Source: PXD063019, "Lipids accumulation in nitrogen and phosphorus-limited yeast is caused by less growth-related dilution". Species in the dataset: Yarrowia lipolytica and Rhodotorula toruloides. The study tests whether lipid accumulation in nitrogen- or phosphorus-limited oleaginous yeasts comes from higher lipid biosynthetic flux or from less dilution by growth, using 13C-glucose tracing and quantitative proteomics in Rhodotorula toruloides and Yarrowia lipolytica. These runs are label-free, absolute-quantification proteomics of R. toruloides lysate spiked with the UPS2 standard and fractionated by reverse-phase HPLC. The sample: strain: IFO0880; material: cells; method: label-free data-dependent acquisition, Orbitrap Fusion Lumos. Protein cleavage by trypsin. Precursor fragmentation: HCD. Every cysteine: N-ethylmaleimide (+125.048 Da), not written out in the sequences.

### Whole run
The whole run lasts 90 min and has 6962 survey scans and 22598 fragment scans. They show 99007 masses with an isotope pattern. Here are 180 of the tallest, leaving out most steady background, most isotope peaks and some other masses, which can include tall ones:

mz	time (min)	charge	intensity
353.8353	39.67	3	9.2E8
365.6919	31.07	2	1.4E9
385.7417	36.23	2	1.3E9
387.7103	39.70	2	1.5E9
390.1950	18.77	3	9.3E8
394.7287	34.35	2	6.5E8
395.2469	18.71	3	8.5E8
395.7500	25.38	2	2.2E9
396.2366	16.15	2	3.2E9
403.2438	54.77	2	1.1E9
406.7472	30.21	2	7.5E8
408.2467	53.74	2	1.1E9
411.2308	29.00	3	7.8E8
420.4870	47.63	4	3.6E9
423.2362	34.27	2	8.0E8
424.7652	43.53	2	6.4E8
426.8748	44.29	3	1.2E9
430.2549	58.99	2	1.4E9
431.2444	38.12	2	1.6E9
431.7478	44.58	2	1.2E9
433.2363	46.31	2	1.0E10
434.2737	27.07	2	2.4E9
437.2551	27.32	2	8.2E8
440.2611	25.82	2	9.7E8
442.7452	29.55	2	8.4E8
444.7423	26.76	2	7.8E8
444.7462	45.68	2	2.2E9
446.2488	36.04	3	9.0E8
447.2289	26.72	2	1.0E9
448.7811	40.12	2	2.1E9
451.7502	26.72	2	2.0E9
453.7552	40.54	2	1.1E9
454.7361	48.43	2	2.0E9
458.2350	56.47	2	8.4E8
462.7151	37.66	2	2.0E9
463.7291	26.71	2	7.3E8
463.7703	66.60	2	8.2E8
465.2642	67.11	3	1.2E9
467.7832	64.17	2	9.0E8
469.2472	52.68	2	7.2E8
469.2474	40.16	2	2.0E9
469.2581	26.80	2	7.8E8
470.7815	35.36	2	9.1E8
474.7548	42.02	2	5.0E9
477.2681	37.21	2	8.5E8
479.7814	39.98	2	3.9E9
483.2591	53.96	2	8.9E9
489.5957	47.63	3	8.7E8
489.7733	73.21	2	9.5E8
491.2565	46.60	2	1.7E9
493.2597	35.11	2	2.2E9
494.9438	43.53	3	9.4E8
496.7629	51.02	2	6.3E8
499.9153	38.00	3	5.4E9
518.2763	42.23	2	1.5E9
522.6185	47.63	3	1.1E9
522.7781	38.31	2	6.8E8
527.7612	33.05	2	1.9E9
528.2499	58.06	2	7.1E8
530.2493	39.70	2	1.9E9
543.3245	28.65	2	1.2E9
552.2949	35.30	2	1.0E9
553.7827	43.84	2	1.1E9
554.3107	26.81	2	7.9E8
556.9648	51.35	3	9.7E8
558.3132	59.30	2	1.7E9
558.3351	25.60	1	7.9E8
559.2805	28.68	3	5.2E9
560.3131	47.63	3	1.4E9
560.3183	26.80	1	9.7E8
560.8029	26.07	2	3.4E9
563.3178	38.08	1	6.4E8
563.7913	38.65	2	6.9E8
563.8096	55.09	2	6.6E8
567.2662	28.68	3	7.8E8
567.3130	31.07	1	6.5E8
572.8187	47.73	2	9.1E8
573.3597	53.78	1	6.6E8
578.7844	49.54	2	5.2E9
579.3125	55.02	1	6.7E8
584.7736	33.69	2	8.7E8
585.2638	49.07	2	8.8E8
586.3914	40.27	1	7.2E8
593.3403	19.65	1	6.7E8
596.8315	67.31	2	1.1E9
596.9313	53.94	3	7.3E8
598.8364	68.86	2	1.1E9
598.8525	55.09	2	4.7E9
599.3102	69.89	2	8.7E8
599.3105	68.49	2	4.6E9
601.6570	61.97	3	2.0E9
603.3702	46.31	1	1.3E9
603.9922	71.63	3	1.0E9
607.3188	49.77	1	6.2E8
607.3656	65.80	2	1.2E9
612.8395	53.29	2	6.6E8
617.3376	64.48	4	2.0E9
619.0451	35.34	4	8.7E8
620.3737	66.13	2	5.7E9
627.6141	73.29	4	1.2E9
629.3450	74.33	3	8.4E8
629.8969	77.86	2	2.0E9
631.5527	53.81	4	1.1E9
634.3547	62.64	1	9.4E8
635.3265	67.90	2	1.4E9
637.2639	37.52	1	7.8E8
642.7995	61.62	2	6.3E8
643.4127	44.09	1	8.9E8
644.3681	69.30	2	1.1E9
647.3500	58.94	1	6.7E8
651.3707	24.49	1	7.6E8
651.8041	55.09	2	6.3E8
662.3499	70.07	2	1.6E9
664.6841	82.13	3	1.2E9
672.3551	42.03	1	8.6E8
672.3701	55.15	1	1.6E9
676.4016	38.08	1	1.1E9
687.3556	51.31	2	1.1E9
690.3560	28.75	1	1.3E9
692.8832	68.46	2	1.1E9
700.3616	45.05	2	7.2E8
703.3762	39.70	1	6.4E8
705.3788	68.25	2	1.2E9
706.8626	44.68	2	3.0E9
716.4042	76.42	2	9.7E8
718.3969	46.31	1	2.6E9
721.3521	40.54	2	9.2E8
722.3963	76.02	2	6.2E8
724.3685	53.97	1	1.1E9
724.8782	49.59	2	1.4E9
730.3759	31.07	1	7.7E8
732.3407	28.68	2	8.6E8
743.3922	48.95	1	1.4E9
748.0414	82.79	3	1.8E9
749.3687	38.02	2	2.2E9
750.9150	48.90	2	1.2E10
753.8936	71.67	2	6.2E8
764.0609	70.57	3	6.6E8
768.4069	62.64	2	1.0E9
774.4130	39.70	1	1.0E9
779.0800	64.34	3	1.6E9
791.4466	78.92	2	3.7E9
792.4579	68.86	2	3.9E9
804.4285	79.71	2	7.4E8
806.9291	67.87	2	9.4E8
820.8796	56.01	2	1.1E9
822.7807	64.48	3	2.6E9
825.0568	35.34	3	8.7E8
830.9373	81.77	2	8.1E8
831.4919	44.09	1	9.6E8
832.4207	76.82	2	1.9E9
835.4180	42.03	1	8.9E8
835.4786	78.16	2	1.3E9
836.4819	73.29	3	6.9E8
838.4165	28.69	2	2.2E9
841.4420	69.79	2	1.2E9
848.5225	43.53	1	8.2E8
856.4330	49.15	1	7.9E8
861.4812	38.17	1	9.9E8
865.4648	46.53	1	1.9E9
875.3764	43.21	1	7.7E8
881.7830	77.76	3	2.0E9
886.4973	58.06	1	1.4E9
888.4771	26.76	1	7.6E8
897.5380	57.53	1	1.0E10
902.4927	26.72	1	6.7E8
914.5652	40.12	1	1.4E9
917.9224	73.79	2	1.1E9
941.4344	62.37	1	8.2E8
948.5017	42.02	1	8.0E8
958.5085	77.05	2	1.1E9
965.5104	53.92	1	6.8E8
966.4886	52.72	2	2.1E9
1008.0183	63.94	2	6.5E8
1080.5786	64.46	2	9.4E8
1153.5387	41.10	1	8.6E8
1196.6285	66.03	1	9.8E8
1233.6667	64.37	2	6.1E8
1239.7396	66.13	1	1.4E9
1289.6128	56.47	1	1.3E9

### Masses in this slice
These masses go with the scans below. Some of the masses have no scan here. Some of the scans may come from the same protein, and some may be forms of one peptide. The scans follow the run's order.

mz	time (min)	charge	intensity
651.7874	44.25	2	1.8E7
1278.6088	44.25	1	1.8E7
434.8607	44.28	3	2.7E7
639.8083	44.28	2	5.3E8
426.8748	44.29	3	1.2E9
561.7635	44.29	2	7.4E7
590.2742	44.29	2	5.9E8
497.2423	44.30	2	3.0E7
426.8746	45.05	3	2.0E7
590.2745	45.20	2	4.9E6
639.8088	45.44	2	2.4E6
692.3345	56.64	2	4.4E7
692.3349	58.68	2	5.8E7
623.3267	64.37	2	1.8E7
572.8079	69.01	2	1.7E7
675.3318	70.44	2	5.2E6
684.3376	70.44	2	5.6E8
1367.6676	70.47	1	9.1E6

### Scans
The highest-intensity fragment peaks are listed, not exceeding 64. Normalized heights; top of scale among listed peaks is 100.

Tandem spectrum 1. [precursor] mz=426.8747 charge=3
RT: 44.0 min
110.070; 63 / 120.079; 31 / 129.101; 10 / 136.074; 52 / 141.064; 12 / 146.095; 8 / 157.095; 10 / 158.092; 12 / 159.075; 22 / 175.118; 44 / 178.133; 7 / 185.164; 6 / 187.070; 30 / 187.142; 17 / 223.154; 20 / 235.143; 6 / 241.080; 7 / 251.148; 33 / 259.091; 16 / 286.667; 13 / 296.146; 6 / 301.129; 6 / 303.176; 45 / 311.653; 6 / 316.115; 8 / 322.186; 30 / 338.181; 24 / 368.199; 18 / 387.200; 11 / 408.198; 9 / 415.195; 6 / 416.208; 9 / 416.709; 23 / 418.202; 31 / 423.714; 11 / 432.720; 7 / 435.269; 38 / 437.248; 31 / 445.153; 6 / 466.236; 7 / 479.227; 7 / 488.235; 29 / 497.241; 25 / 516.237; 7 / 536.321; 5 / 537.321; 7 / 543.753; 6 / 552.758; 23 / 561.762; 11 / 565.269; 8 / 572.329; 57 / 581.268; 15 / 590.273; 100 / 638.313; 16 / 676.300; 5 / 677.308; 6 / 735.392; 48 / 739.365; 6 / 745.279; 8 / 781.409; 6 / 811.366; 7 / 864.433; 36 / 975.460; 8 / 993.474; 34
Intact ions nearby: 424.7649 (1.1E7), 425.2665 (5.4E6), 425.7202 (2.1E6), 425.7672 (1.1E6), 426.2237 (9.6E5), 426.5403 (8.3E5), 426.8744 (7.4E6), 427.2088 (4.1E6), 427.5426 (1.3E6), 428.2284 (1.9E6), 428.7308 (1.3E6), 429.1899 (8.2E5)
Fragment assignments:
175.118  y1 +R
322.186  y2 +F
435.269  y3 +I
572.329  y4 +H
286.667  y4++
735.392  y5 +Y
368.199  y5++
864.433  y6 +E
432.720  y6++
993.474  y7 +E
497.241  y7++
561.762  y8++ +E
590.273  y9++ +G
157.095  b2 +VG
158.092  y1-NH3
423.714  y6-H2O++
975.460  y7-H2O
488.235  y7-H2O++
581.268  y9-H2O++
129.101  a2
159.075  internal-GE-CO
187.070  internal-GE
223.154  internal-HI-CO
241.080  internal-EE-H2O
251.148  internal-HI
259.091  internal-EE
301.129  internal-YH
316.115  internal-GEE
445.153  internal-GEEE
110.070  imm(H)
120.079  imm(F)
136.074  imm(Y)
Ranked matches:
- VGEEEYHIFR (prob. 99%)

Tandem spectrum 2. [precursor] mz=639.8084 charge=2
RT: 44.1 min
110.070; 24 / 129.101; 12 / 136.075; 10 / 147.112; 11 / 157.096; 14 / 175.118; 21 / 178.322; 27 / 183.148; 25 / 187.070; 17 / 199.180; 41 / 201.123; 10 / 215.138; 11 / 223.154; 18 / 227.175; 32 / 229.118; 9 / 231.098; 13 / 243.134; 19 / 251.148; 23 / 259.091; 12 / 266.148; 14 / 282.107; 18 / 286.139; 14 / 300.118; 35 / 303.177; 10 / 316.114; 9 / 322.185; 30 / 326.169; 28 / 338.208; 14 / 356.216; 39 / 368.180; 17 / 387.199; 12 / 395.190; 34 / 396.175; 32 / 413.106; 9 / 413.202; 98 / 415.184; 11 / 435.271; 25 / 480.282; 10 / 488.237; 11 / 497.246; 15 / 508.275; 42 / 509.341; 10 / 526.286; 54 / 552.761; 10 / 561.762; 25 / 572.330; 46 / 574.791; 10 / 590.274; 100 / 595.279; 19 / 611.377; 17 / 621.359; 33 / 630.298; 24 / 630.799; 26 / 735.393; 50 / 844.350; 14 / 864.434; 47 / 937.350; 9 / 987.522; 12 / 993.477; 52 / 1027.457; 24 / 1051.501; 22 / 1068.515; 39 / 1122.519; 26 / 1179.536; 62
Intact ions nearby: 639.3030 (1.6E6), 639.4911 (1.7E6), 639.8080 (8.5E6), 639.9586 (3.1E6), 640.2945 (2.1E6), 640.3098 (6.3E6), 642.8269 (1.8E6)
Same neutral mass as scan 1, at another charge and at about the same time. The peaks in common include scan 1's y3, y4, y5, y6, y7, y7++, y8++ and y9++.
Fragment assignments:
175.118  y1 +R
322.185  y2 +F
435.271  y3 +I
572.330  y4 +H
735.393  y5 +Y
864.434  y6 +E
993.477  y7 +E
497.246  y7++
1122.519  y8 +E
561.762  y8++
1179.536  y9 +G
590.274  y9++
157.096  b2 +VG
286.139  b3 +E
415.184  b4 +E
844.350  b7 +EYH
552.761  b9++ +IF
488.237  y7-H2O++
129.101  a2
630.799  precursor-H2O++
187.070  internal-GE
223.154  internal-HI-CO
231.098  internal-EE-CO
251.148  internal-HI
259.091  internal-EE
316.114  internal-GEE
110.070  imm(H)
136.075  imm(Y)
Ranked matches:
- VGEEEYHIFR (prob. 99%)

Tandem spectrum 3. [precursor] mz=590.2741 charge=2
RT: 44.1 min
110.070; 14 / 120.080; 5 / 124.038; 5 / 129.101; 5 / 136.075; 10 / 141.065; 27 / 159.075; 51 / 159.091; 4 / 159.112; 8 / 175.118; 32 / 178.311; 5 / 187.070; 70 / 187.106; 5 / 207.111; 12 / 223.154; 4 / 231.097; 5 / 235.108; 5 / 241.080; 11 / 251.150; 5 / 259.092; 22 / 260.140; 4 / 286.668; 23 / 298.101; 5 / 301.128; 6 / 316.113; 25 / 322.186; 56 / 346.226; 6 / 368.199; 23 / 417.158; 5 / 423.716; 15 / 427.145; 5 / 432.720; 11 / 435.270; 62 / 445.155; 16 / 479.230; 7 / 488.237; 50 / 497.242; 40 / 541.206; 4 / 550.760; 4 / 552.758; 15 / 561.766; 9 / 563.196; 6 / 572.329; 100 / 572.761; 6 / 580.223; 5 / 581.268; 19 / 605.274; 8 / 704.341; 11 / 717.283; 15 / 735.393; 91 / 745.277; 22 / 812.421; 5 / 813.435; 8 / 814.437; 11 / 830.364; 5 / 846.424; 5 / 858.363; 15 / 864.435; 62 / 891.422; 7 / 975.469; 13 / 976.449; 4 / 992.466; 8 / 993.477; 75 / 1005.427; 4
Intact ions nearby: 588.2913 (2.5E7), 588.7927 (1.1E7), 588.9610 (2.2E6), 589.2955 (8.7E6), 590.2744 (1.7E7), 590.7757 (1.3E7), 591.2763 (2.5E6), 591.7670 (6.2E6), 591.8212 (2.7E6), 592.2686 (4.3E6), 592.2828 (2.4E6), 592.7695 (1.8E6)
Relative to scan 2, this peptide measures about 99.07 Da lighter. The two peak together, so the shorter may have broken off the longer in the ion source. The peaks in common include scan 2's y2, y3, y4, y5, y6, y7, y7++ and y8++. Shifted by that mass: that scan's b3 to 187.070 (b2 here), b4 to 316.113 (b3 here), b7 to 745.277 (b6 here).
Fragment assignments:
175.118  y1 +R
322.186  y2 +F
435.270  y3 +I
572.329  y4 +H
286.668  y4++
735.393  y5 +Y
368.199  y5++
864.435  y6 +E
432.720  y6++
993.477  y7 +E
497.242  y7++
561.766  y8++ +E
187.070  b2 +GE
316.113  b3 +E
445.155  b4 +E
745.277  b6 +YH
858.363  b7 +I
1005.427  b8 +F
846.424  y6-H2O
423.716  y6-H2O++
975.469  y7-H2O
976.449  y7-NH3
488.237  y7-H2O++
552.758  y8-H2O++
298.101  b3-H2O
427.145  b4-H2O
159.075  a2
417.158  a4
717.283  a6
830.364  a7
581.268  precursor-H2O++
223.154  internal-HI-CO
231.097  internal-EE-CO
241.080  internal-EE-H2O
251.150  internal-HI
259.092  internal-EE
301.128  internal-YH
110.070  imm(H)
120.080  imm(F)
136.075  imm(Y)
Ranked matches:
- GEEEYHIFR (prob. 99%)

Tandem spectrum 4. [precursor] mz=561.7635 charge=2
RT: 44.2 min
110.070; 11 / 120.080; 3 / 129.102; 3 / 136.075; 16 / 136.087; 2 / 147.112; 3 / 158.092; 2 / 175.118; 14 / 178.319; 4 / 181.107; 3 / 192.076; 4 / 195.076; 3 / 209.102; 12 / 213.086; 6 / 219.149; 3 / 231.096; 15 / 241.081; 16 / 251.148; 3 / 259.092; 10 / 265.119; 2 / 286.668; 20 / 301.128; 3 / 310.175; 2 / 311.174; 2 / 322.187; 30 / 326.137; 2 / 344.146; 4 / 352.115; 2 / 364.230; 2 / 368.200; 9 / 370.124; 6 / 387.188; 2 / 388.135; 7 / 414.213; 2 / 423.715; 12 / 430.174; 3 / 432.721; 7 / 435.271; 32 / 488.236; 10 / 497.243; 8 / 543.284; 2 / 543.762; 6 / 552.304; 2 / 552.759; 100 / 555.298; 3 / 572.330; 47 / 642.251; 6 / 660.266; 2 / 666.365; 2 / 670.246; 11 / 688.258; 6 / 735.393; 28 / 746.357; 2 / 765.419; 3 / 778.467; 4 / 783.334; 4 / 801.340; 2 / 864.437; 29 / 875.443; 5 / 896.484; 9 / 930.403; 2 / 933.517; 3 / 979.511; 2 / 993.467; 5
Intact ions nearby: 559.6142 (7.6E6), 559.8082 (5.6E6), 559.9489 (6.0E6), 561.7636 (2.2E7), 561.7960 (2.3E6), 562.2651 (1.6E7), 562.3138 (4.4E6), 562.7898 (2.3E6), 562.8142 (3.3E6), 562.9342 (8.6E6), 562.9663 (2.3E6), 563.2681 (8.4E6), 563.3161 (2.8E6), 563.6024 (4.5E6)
Compared with scan 3, this peptide measures about 57.02 Da lighter. The two peak together, so the shorter may have broken off the longer in the ion source. Shared peaks include that scan's y3, y4, y4++, y5, y5++, y6, y6++ and y7++. Moved by the same mass: scan 3's b3 to 259.092 (b2 here), b4 to 388.135 (b3 here), b6 to 688.258 (b5 here), b7 to 801.340 (b6 here).
Fragment assignments:
175.118  y1 +R
322.187  y2 +F
435.271  y3 +I
572.330  y4 +H
286.668  y4++
735.393  y5 +Y
368.200  y5++
864.437  y6 +E
432.721  y6++
497.243  y7++ +E
259.092  b2 +EE
388.135  b3 +E
688.258  b5 +YH
801.340  b6 +I
158.092  y1-NH3
555.298  y4-NH3
423.715  y6-H2O++
488.236  y7-H2O++
241.081  b2-H2O
370.124  b3-H2O
670.246  b5-H2O
783.334  b6-H2O
930.403  b7-H2O
231.096  a2
660.266  a5
552.759  precursor-H2O++
251.148  internal-HI
301.128  internal-YH
414.213  internal-YHI
430.174  internal-EYH
110.070  imm(H)
120.080  imm(F)
136.075  imm(Y)
Ranked matches:
- EEEYHIFR (prob. 99%)

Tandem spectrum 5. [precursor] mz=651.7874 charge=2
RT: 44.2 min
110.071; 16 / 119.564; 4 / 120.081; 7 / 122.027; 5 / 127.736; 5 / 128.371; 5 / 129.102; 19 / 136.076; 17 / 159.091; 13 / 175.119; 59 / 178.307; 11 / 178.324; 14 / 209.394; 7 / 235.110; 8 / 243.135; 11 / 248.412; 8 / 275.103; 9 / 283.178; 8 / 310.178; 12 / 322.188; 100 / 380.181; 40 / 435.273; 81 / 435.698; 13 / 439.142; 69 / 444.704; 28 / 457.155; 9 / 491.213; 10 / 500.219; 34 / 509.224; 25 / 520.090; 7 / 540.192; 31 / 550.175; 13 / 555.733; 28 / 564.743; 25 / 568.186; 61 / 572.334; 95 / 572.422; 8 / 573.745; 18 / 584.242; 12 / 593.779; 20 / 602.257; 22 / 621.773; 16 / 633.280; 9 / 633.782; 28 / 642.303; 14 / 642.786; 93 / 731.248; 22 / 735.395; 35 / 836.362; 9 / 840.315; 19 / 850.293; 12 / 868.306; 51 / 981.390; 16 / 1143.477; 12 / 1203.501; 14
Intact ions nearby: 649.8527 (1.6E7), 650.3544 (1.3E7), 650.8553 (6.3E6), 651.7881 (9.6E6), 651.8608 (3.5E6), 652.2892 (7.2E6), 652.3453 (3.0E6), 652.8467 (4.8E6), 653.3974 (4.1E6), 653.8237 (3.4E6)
Against scan 1, this peptide measures about 23.96 Da heavier. The peaks in common include scan 1's y1, y2, y3, y4 and y5. Moved by the same mass, divided by the ion's charge: scan 1's y8++ to 573.745, y9++ to 602.257.
Fragment assignments:
175.119  y1 +R
322.188  y2 +F
435.273  y3 +I
572.334  y4 +H
735.395  y5 +Y
573.745  y8++ +E(+23.96)EE
1203.501  y9 +G
602.257  y9++
439.142  b4
568.186  b5 +E
731.248  b6 +Y
868.306  b7 +H
981.390  b8 +I
550.175  b5-H2O
850.293  b7-H2O
555.733  b9-H2O++
129.102  a2
540.192  a5
840.315  a7
642.786  precursor-H2O++
110.071  imm(H)
120.081  imm(F)
136.076  imm(Y)
Ranked matches:
- VGEEEYHIFR, carrying an aluminium ion in place of three protons (+23.958 Da) at an undetermined site (prob. 90%)

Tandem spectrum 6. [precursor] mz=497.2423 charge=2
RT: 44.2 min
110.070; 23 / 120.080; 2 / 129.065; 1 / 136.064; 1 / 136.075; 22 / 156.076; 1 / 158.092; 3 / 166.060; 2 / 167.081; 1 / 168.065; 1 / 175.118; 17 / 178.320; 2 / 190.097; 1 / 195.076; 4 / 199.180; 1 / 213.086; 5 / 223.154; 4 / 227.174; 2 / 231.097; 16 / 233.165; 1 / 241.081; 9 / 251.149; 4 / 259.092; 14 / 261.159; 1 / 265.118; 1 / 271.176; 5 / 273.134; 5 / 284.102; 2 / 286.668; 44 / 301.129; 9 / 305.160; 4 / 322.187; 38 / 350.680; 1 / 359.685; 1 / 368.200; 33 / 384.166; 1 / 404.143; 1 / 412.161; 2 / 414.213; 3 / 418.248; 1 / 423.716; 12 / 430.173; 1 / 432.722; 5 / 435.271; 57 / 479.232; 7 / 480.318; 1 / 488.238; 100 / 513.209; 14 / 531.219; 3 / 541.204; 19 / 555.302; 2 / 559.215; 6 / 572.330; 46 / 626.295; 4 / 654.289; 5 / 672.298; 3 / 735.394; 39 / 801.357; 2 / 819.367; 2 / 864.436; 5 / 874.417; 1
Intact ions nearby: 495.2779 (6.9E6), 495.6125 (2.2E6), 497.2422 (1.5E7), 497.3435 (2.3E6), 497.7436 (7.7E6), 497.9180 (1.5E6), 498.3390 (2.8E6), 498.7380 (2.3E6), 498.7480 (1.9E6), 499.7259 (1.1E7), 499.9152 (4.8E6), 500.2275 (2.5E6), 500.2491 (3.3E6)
Compared with scan 4, this peptide measures about 129.04 Da lighter. The two peak together, so the shorter may have broken off the longer in the ion source. Recurring here: scan 4's y2, y3, y4, y4++, y5, y5++, y6 and y6++. Shifted by that mass: scan 4's b5 to 559.215 (b4 here), b6 to 672.298 (b5 here).
Fragment assignments:
175.118  y1 +R
322.187  y2 +F
435.271  y3 +I
572.330  y4 +H
286.668  y4++
735.394  y5 +Y
368.200  y5++
864.436  y6 +E
432.722  y6++
259.092  b2 +EE
559.215  b4 +YH
672.298  b5 +I
819.367  b6 +F
158.092  y1-NH3
305.160  y2-NH3
418.248  y3-NH3
555.302  y4-NH3
359.685  y5-NH3++
423.716  y6-H2O++
241.081  b2-H2O
404.143  b3-H2O
541.204  b4-H2O
654.289  b5-H2O
801.357  b6-H2O
231.097  a2
531.219  a4
488.238  precursor-H2O++
223.154  internal-HI-CO
233.165  internal-IF-CO
251.149  internal-HI
261.159  internal-IF
273.134  internal-YH-CO
301.129  internal-YH
412.161  internal-EYH-H2O
414.213  internal-YHI
430.173  internal-EYH
110.070  imm(H)
120.080  imm(F)
136.075  imm(Y)
Ranked matches:
- EEYHIFR (prob. 99%)

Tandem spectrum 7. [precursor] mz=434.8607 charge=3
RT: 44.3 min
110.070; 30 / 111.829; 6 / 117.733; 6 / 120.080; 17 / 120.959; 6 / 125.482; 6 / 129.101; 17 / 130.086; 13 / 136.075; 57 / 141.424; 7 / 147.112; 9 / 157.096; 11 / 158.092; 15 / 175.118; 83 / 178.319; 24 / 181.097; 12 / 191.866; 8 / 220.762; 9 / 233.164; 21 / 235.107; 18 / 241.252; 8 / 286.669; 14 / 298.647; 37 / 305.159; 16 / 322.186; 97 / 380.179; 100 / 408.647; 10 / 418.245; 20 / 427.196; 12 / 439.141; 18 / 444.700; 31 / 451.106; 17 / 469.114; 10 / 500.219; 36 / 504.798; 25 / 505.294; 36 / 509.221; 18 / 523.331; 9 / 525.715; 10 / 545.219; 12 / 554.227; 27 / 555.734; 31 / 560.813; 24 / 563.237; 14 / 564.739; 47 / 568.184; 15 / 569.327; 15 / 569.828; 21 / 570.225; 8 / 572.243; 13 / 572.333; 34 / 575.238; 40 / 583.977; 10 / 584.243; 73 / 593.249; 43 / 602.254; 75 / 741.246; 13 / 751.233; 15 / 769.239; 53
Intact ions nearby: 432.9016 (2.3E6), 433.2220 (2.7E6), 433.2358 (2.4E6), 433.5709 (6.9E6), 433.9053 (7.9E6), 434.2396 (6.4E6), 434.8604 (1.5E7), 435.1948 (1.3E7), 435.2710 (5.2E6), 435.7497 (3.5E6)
The same neutral mass as scan 5, in a different charge state and at about the same time. A modification may sit on another residue here, which would move the fragments between the two sites. The peaks in common include scan 5's b5, y1, y2, y4 and y9++.
Fragment assignments:
175.118  y1 +R
322.186  y2 +F
572.333  y4 +HI
286.669  y4++
444.700  y6++ +E(+23.96)Y
509.221  y7++ +E
602.254  y9++ +GE
157.096  b2 +VG
568.184  b5 +EEE(+23.96)
564.739  b9++
158.092  y1-NH3
305.159  y2-NH3
418.245  y3-NH3
500.219  y7-H2O++
593.249  y9-H2O++
555.734  b9-H2O++
129.101  a2
469.114  internal-GEEE(+23.96)
110.070  imm(H)
120.080  imm(F)
136.075  imm(Y)
Ranked matches:
- VGEEEYHIFR with an aluminium ion in place of three protons (+23.958 Da); the site is not settled (prob. 90%)

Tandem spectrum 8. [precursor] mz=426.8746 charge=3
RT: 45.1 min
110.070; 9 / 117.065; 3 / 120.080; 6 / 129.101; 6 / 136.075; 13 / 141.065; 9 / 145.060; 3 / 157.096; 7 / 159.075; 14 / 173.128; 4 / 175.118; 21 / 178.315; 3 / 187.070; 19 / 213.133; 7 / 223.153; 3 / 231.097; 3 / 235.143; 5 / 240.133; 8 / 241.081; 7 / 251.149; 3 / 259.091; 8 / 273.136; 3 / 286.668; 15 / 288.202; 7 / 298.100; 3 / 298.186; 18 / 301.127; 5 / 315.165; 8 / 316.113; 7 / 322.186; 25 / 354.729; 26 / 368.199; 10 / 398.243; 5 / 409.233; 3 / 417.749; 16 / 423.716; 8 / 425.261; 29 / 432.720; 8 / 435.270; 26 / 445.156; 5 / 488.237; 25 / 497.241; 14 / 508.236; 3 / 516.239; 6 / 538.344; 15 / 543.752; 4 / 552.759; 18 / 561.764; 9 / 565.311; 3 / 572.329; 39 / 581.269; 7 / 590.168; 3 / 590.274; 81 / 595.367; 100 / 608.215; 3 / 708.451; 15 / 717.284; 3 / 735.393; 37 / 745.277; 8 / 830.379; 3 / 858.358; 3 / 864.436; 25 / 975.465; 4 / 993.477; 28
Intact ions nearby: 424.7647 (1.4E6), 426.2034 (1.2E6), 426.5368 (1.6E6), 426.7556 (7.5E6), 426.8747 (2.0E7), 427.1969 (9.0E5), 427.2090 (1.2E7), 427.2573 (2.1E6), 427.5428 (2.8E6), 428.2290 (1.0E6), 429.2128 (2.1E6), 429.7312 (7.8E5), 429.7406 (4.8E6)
Same neutral mass as scan 2, at another charge. Shared peaks include scan 2's y3, y4, y5, y6, y7, y7++, y8++ and y9++.
Fragment assignments:
175.118  y1 +R
322.186  y2 +F
435.270  y3 +I
572.329  y4 +H
286.668  y4++
735.393  y5 +Y
368.199  y5++
864.436  y6 +E
432.720  y6++
993.477  y7 +E
497.241  y7++
561.764  y8++ +E
590.274  y9++ +G
157.096  b2 +VG
423.716  y6-H2O++
975.465  y7-H2O
488.237  y7-H2O++
581.269  y9-H2O++
543.752  b9-H2O++
129.101  a2
159.075  internal-GE-CO
187.070  internal-GE
223.153  internal-HI-CO
231.097  internal-EE-CO
241.081  internal-EE-H2O
251.149  internal-HI
259.091  internal-EE
273.136  internal-YH-CO
298.100  internal-GEE-H2O
301.127  internal-YH
316.113  internal-GEE
445.156  internal-GEEE
110.070  imm(H)
120.080  imm(F)
136.075  imm(Y)
Ranked matches:
- VGEEEYHIFR (prob. 99%)

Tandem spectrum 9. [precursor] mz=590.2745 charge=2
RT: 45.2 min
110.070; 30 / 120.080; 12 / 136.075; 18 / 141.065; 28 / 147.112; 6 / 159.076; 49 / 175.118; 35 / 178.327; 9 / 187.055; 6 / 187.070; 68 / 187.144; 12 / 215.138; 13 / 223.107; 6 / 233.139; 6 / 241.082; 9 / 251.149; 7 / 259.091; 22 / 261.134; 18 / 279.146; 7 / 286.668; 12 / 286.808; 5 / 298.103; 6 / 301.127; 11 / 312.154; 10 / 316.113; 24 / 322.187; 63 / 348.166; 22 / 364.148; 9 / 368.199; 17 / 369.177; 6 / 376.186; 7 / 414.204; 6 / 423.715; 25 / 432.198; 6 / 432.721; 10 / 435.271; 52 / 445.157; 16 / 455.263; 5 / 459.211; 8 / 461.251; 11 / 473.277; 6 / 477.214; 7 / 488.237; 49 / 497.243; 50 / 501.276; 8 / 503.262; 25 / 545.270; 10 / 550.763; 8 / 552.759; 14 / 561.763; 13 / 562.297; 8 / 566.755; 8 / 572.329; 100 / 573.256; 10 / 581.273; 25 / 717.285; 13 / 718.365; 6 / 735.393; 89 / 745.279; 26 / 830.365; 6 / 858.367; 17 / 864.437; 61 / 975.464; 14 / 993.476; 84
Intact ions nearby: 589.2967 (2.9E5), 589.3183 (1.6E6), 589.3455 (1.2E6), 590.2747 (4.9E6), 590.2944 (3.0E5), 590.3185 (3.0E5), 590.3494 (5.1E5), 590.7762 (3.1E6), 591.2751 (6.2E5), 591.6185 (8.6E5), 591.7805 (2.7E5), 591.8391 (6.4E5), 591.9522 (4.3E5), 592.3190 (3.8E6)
Same precursor as scan 3. Shared peaks include scan 3's y4++, y5, y5++, y6, y6++, y7, y7++ and y8++.
Fragment assignments:
175.118  y1 +R
322.187  y2 +F
435.271  y3 +I
572.329  y4 +H
286.668  y4++
735.393  y5 +Y
368.199  y5++
864.437  y6 +E
432.721  y6++
993.476  y7 +E
497.243  y7++
561.763  y8++ +E
187.070  b2 +GE
316.113  b3 +E
445.157  b4 +E
745.279  b6 +YH
858.367  b7 +I
718.365  y5-NH3
423.715  y6-H2O++
975.464  y7-H2O
488.237  y7-H2O++
552.759  y8-H2O++
298.103  b3-H2O
159.076  a2
717.285  a6
830.365  a7
581.273  precursor-H2O++
241.082  internal-EE-H2O
251.149  internal-HI
259.091  internal-EE
301.127  internal-YH
110.070  imm(H)
120.080  imm(F)
136.075  imm(Y)
Ranked matches:
- GEEEYHIFR (prob. 99%)

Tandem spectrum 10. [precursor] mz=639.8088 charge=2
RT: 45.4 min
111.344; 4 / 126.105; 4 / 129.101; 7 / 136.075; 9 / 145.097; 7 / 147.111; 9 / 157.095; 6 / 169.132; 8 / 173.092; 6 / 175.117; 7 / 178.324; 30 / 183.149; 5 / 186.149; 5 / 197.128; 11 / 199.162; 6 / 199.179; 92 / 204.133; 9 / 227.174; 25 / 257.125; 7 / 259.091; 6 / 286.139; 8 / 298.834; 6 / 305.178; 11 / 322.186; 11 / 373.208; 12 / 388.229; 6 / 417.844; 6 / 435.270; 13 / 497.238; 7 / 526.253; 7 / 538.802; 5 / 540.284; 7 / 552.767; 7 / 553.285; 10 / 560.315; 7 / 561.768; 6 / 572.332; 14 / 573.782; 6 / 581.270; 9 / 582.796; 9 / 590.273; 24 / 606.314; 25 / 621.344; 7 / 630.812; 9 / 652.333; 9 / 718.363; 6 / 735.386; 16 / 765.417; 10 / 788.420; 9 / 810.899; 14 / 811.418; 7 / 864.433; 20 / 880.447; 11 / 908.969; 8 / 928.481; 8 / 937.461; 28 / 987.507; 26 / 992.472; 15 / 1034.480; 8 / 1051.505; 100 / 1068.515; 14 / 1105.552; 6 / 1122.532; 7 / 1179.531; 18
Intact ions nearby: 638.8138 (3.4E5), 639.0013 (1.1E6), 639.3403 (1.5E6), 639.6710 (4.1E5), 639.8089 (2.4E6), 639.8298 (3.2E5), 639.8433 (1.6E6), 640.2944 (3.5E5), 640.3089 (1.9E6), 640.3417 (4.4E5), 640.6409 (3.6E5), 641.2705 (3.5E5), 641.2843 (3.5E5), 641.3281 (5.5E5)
Same neutral mass as scan 1, in a different charge state. Recurring here: scan 1's y2, y3, y4, y5, y6, y7++, y8++ and y9++.
Fragment assignments:
175.117  y1 +R
322.186  y2 +F
435.270  y3 +I
572.332  y4 +H
735.386  y5 +Y
864.433  y6 +E
497.238  y7++ +E
1122.532  y8 +E
561.768  y8++
1179.531  y9 +G
590.273  y9++
157.095  b2 +VG
286.139  b3 +E
718.363  y5-NH3
552.767  y8-H2O++
581.270  y9-H2O++
129.101  a2
630.812  precursor-H2O++
136.075  imm(Y)
Ranked matches:
- VGEEEYHIFR (prob. 99%)
Probable second peptide in the scan: LINGDIM(+15.99)TVTGK (2+), giving y1 147.111, y2 204.133, b2 227.174, y3 305.178, y6 652.333, y7 765.417, y9 937.461, y10 1051.505

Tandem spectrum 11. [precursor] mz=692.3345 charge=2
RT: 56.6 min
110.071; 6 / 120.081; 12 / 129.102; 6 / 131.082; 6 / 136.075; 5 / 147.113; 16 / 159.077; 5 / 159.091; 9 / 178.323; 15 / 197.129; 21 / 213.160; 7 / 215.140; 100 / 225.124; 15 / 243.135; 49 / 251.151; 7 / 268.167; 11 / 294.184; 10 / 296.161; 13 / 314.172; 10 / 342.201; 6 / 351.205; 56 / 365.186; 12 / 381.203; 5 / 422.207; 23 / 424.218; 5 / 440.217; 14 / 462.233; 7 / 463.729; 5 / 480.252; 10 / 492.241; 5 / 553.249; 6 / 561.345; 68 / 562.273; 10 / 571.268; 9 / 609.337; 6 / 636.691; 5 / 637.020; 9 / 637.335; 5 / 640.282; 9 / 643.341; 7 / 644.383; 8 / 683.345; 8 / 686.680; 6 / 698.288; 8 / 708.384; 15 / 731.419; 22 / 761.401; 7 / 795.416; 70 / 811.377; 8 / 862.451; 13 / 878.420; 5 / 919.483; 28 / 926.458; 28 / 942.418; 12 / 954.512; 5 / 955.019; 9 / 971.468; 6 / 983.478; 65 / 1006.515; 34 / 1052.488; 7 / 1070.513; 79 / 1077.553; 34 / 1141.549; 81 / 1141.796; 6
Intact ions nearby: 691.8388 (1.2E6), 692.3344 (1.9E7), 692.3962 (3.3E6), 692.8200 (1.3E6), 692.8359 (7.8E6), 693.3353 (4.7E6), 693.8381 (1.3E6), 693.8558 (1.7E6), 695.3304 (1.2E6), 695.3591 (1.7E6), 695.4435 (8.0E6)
Fragment assignments:
147.113  y1 +K
294.184  y2 +F
351.205  y3 +G
561.345  y5 +PI
708.384  y6 +M(+15.99)
795.416  y7 +S
926.458  y8 +M
463.729  y8++
983.478  y9 +G
492.241  y9++
1070.513  y10 +S
1141.549  y11 +A
571.268  y11++
243.135  b2 +EL
314.172  b3 +A
129.102  y1-H2O
644.383  y6-CH4SO
731.419  y7-CH4SO
919.483  y9-CH4SO
1006.515  y10-CH4SO
1052.488  y10-H2O
1077.553  y11-CH4SO
562.273  y11-H2O++
225.124  b2-H2O
296.161  b3-H2O
440.217  b5-H2O
215.140  a2
683.345  precursor-H2O++
131.082  internal-AS-CO
159.077  internal-AS
268.167  internal-PIG
120.081  imm(F)
Ranked matches:
- ELASGMSM(+15.99)PIGFK (prob. 99%)

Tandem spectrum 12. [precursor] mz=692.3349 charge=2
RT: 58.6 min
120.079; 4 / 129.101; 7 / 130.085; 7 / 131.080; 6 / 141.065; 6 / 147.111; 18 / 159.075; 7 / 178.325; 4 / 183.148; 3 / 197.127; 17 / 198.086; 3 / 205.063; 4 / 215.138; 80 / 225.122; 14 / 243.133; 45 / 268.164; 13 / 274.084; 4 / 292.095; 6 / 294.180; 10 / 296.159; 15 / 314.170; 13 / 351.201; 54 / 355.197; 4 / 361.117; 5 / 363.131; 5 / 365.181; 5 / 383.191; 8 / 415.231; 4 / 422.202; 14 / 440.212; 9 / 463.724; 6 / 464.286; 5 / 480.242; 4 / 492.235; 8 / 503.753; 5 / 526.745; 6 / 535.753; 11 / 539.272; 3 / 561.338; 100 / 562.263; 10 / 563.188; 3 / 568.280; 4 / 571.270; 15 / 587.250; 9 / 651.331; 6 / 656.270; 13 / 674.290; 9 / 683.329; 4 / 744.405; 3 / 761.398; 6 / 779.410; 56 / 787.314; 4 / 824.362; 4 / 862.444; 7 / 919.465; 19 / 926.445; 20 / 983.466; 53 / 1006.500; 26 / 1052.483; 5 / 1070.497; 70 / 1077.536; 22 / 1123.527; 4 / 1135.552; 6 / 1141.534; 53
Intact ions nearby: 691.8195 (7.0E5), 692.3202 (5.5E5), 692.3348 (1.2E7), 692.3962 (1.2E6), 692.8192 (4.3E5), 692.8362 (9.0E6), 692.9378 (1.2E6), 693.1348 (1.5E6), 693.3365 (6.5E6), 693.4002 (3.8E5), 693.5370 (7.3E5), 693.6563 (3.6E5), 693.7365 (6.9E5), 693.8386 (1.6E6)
Same precursor as scan 11, but 2 min later. A modification may sit on another residue here, which would move the fragments between the two sites. Recurring here: that scan's y5, y8, y8++, y9, y9++, y10, y11 and y11++.
Fragment assignments:
147.111  y1 +K
294.180  y2 +F
351.201  y3 +G
464.286  y4 +I
561.338  y5 +P
779.410  y7 +SM
926.445  y8 +M(+15.99)
463.724  y8++
983.466  y9 +G
492.235  y9++
1070.497  y10 +S
535.753  y10++
1141.534  y11 +A
571.270  y11++
243.133  b2 +EL
314.170  b3 +A
129.101  y1-H2O
130.085  y1-NH3
761.398  y7-H2O
862.444  y8-CH4SO
919.465  y9-CH4SO
1006.500  y10-CH4SO
1052.483  y10-H2O
503.753  y10-CH4SO++
526.745  y10-H2O++
1077.536  y11-CH4SO
1123.527  y11-H2O
539.272  y11-CH4SO++
562.263  y11-H2O++
225.122  b2-H2O
296.159  b3-H2O
383.191  b4-H2O
440.212  b5-H2O
587.250  b6-H2O
215.138  a2
683.329  precursor-H2O++
131.080  internal-AS-CO
141.065  internal-AS-H2O
159.075  internal-AS
205.063  internal-GM(+15.99)
268.164  internal-PIG
274.084  internal-SGM(+15.99)-H2O
292.095  internal-SGM(+15.99)
363.131  internal-ASGM(+15.99)
415.231  internal-PIGF
120.079  imm(F)
Ranked matches:
- ELASGM(+15.99)SMPIGFK (prob. 99%)

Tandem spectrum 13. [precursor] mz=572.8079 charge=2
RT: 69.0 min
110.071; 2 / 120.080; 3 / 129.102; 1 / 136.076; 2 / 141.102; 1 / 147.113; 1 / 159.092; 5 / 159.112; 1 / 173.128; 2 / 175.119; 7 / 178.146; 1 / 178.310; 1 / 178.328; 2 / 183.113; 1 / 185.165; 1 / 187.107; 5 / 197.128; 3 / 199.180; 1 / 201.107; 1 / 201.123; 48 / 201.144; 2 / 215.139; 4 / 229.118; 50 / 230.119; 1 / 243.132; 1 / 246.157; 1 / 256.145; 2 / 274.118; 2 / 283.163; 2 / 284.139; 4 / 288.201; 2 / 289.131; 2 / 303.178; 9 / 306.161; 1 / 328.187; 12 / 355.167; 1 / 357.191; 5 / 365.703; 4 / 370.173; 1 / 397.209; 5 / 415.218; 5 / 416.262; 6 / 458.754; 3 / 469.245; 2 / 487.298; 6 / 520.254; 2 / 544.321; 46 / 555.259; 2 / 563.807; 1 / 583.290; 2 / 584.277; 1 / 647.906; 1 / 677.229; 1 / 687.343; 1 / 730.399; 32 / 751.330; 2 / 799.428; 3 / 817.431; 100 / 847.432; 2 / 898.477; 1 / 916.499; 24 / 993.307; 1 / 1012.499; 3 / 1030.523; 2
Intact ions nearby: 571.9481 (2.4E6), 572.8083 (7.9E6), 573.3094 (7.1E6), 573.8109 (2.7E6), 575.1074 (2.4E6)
Fragment assignments:
175.119  y1 +R
246.157  y2 +A
303.178  y3 +G
416.262  y4 +I
487.298  y5 +A
544.321  y6 +G
730.399  y7 +W
365.703  y7++
817.431  y8 +S
916.499  y9 +V
458.754  y9++
229.118  b2 +DL
328.187  b3 +V
415.218  b4 +S
357.191  y7-NH3++
799.428  y8-H2O
397.209  b4-H2O
583.290  b5-H2O
201.123  a2
563.807  precursor-H2O++
159.112  internal-VS-CO
187.107  internal-VS
274.118  internal-SW
159.092  imm(W)
Ranked matches:
- DLVSWGAIGAR (prob. 99%)

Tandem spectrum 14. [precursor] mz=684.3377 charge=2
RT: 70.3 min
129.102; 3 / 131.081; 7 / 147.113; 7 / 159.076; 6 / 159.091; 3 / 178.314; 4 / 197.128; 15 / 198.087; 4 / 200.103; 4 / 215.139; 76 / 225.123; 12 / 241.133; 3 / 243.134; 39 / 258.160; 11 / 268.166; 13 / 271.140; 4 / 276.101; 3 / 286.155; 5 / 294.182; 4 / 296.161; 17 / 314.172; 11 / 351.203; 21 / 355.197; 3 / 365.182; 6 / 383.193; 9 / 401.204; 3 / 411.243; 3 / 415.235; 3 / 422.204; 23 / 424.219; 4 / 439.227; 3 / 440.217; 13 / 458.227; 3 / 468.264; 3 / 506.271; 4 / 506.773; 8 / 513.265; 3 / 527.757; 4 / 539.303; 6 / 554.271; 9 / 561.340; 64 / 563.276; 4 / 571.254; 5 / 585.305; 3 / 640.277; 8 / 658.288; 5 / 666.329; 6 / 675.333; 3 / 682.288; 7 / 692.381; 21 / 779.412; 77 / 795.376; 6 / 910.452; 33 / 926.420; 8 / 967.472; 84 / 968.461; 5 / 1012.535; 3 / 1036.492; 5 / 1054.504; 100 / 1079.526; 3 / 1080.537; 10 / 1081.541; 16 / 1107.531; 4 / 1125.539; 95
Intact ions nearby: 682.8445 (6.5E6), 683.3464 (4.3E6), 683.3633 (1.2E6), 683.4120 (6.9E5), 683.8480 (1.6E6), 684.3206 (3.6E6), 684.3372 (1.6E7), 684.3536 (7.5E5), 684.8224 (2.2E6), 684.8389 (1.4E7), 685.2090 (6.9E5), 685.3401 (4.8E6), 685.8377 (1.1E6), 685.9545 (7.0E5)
Against scan 11, this peptide measures about 15.99 Da lighter. The peaks in common include that scan's b2, b3, y1, y2, y3 and y5. Moved by the same mass: scan 11's y6 to 692.381, y7 to 779.412, y8 to 910.452, y9 to 967.472, y10 to 1054.504.
Fragment assignments:
147.113  y1 +K
294.182  y2 +F
351.203  y3 +G
561.340  y5 +PI
692.381  y6 +M
779.412  y7 +S
910.452  y8 +M
967.472  y9 +G
1054.504  y10 +S
527.757  y10++
1125.539  y11 +A
563.276  y11++
243.134  b2 +EL
314.172  b3 +A
401.204  b4 +S
458.227  b5 +G
129.102  y1-H2O
1036.492  y10-H2O
1107.531  y11-H2O
554.271  y11-H2O++
225.123  b2-H2O
296.161  b3-H2O
383.193  b4-H2O
440.217  b5-H2O
571.254  b6-H2O
658.288  b7-H2O
215.139  a2
675.333  precursor-H2O++
131.081  internal-AS-CO
159.076  internal-AS
268.166  internal-PIG
276.101  internal-SGM
415.235  internal-PIGF
Ranked matches:
- ELASGMSMPIGFK (prob. 99%)

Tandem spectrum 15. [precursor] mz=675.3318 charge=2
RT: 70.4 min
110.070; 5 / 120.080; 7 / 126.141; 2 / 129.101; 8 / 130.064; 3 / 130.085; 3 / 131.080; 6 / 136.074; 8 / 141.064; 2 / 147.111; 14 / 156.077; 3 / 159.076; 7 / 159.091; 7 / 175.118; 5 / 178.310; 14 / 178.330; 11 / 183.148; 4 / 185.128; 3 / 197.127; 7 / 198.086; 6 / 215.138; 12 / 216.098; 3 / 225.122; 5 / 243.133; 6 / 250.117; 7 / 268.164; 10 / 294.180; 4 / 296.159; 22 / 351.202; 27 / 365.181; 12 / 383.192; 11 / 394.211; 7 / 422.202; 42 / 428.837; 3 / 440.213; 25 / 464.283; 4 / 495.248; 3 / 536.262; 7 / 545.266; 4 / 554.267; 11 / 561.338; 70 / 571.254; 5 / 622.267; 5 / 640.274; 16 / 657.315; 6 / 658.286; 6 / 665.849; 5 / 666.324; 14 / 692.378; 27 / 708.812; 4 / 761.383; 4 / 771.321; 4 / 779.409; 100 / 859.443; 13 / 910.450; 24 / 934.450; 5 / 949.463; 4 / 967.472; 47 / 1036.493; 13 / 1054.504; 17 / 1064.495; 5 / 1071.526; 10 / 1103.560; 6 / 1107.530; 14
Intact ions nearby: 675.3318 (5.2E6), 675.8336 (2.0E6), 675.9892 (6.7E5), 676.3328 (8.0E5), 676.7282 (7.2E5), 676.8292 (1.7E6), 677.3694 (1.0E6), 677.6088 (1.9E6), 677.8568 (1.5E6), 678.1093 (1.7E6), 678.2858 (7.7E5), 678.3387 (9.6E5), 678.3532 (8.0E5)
Against scan 14, this peptide measures about 18.01 Da lighter. The peaks in common include that scan's y1, y2, y3, y5, y6, y7, y8 and y9. Shifted by that mass, divided by the ion's charge: scan 14's b4 to 383.192, b5 to 440.213, y10 to 1036.493, y11 to 1107.530, y11++ to 554.267.
Fragment assignments:
147.111  y1 +K
294.180  y2 +F
351.202  y3 +G
464.283  y4 +I
561.338  y5 +P
692.378  y6 +M
779.409  y7 +S
910.450  y8 +M
967.472  y9 +G
1036.493  y10 +S(-18.01)
1107.530  y11 +A
554.267  y11++
243.133  b2 +EL
383.192  b4 +AS(-18.01)
440.213  b5 +G
571.254  b6 +M
658.286  b7 +S
129.101  y1-H2O
130.085  y1-NH3
949.463  y9-H2O
545.266  y11-H2O++
225.122  b2-H2O
296.159  b3-H2O
365.181  b4-H2O
422.202  b5-H2O
640.274  b7-H2O
771.321  b8-H2O
215.138  a2
666.324  precursor-H2O++
141.064  internal-AS(-18.01)
185.128  internal-LA
198.086  internal-AS(-18.01)G
268.164  internal-PIG
120.080  imm(F)
Ranked matches:
- ELAS(-18.01)GMSMPIGFK (prob. 75%)
- something unlisted (prob. 25%)

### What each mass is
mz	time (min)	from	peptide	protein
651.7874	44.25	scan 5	VGEEEYHIFR plus an aluminium ion in place of three protons (+23.958 Da), site not determined	BY PROTMAP: gi|472586385|gb|EMS23913.1| chaperonin GroES [Rhodosporidium toruloides NP11] gi|647397527|emb|CDR40605.1| RHTO0S05e05402g1_1 [Rhodosporidium toruloides] (A0A0K3CK32)
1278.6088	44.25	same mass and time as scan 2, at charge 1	VGEEEYHIFR	BY PROTMAP: gi|472586385|gb|EMS23913.1| chaperonin GroES [Rhodosporidium toruloides NP11] gi|647397527|emb|CDR40605.1| RHTO0S05e05402g1_1 [Rhodosporidium toruloides] (A0A0K3CK32)
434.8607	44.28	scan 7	VGEEEYHIFR with an aluminium ion in place of three protons (+23.958 Da); the site is not settled	BY PROTMAP: gi|472586385|gb|EMS23913.1| chaperonin GroES [Rhodosporidium toruloides NP11] gi|647397527|emb|CDR40605.1| RHTO0S05e05402g1_1 [Rhodosporidium toruloides] (A0A0K3CK32)
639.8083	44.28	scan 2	VGEEEYHIFR	BY PROTMAP: gi|472586385|gb|EMS23913.1| chaperonin GroES [Rhodosporidium toruloides NP11] gi|647397527|emb|CDR40605.1| RHTO0S05e05402g1_1 [Rhodosporidium toruloides] (A0A0K3CK32)
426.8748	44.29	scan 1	VGEEEYHIFR	BY PROTMAP: gi|472586385|gb|EMS23913.1| chaperonin GroES [Rhodosporidium toruloides NP11] gi|647397527|emb|CDR40605.1| RHTO0S05e05402g1_1 [Rhodosporidium toruloides] (A0A0K3CK32)
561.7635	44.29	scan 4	EEEYHIFR	BY PROTMAP: gi|472586385|gb|EMS23913.1| chaperonin GroES [Rhodosporidium toruloides NP11] gi|647397527|emb|CDR40605.1| RHTO0S05e05402g1_1 [Rhodosporidium toruloides] (A0A0K3CK32)
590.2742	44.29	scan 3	GEEEYHIFR	BY PROTMAP: gi|472586385|gb|EMS23913.1| chaperonin GroES [Rhodosporidium toruloides NP11] gi|647397527|emb|CDR40605.1| RHTO0S05e05402g1_1 [Rhodosporidium toruloides] (A0A0K3CK32)
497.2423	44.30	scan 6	EEYHIFR	BY PROTMAP: gi|472586385|gb|EMS23913.1| chaperonin GroES [Rhodosporidium toruloides NP11] gi|647397527|emb|CDR40605.1| RHTO0S05e05402g1_1 [Rhodosporidium toruloides] (A0A0K3CK32)
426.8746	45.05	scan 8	VGEEEYHIFR	BY PROTMAP: gi|472586385|gb|EMS23913.1| chaperonin GroES [Rhodosporidium toruloides NP11] gi|647397527|emb|CDR40605.1| RHTO0S05e05402g1_1 [Rhodosporidium toruloides] (A0A0K3CK32)
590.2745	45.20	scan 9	GEEEYHIFR	BY PROTMAP: gi|472586385|gb|EMS23913.1| chaperonin GroES [Rhodosporidium toruloides NP11] gi|647397527|emb|CDR40605.1| RHTO0S05e05402g1_1 [Rhodosporidium toruloides] (A0A0K3CK32)
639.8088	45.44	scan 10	VGEEEYHIFR	BY PROTMAP: gi|472586385|gb|EMS23913.1| chaperonin GroES [Rhodosporidium toruloides NP11] gi|647397527|emb|CDR40605.1| RHTO0S05e05402g1_1 [Rhodosporidium toruloides] (A0A0K3CK32)
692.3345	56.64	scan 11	ELASGMSM(+15.99)PIGFK	3-deoxy-7-phosphoheptulonate synthase (A0A2T0AFG1)
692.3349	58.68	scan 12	ELASGM(+15.99)SMPIGFK	3-deoxy-7-phosphoheptulonate synthase (A0A2T0AFG1)
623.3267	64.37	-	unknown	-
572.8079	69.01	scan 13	DLVSWGAIGAR	3-deoxy-7-phosphoheptulonate synthase (A0A2T0AFG1)
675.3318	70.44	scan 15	ELAS(-18.01)GMSMPIGFK (uncertain)	3-deoxy-7-phosphoheptulonate synthase (A0A2T0AFG1), if the peptide is right
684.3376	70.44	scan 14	ELASGMSMPIGFK	3-deoxy-7-phosphoheptulonate synthase (A0A2T0AFG1)
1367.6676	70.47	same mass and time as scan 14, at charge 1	ELASGMSMPIGFK	3-deoxy-7-phosphoheptulonate synthase (A0A2T0AFG1)

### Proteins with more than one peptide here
- Scans 1, 2, 3, 4, 5, 6, 7, 8, 9 and 10: 4 peptides of BY PROTMAP: gi|472586385|gb|EMS23913.1| chaperonin GroES [Rhodosporidium toruloides NP11] gi|647397527|emb|CDR40605.1| RHTO0S05e05402g1_1 [Rhodosporidium toruloides] (FGENESH: predicted gene_12.80, A0A0K3CK32). These scans cover residues 86-95 of its 105 residues.
- Scans 11, 12, 13 and 14: 2 peptides of 3-deoxy-7-phosphoheptulonate synthase (AAT19DRAFT_12155, A0A2T0AFG1). These scans cover residues 168-178 and 187-199 of its 409 residues. Scan 15 may belong here too.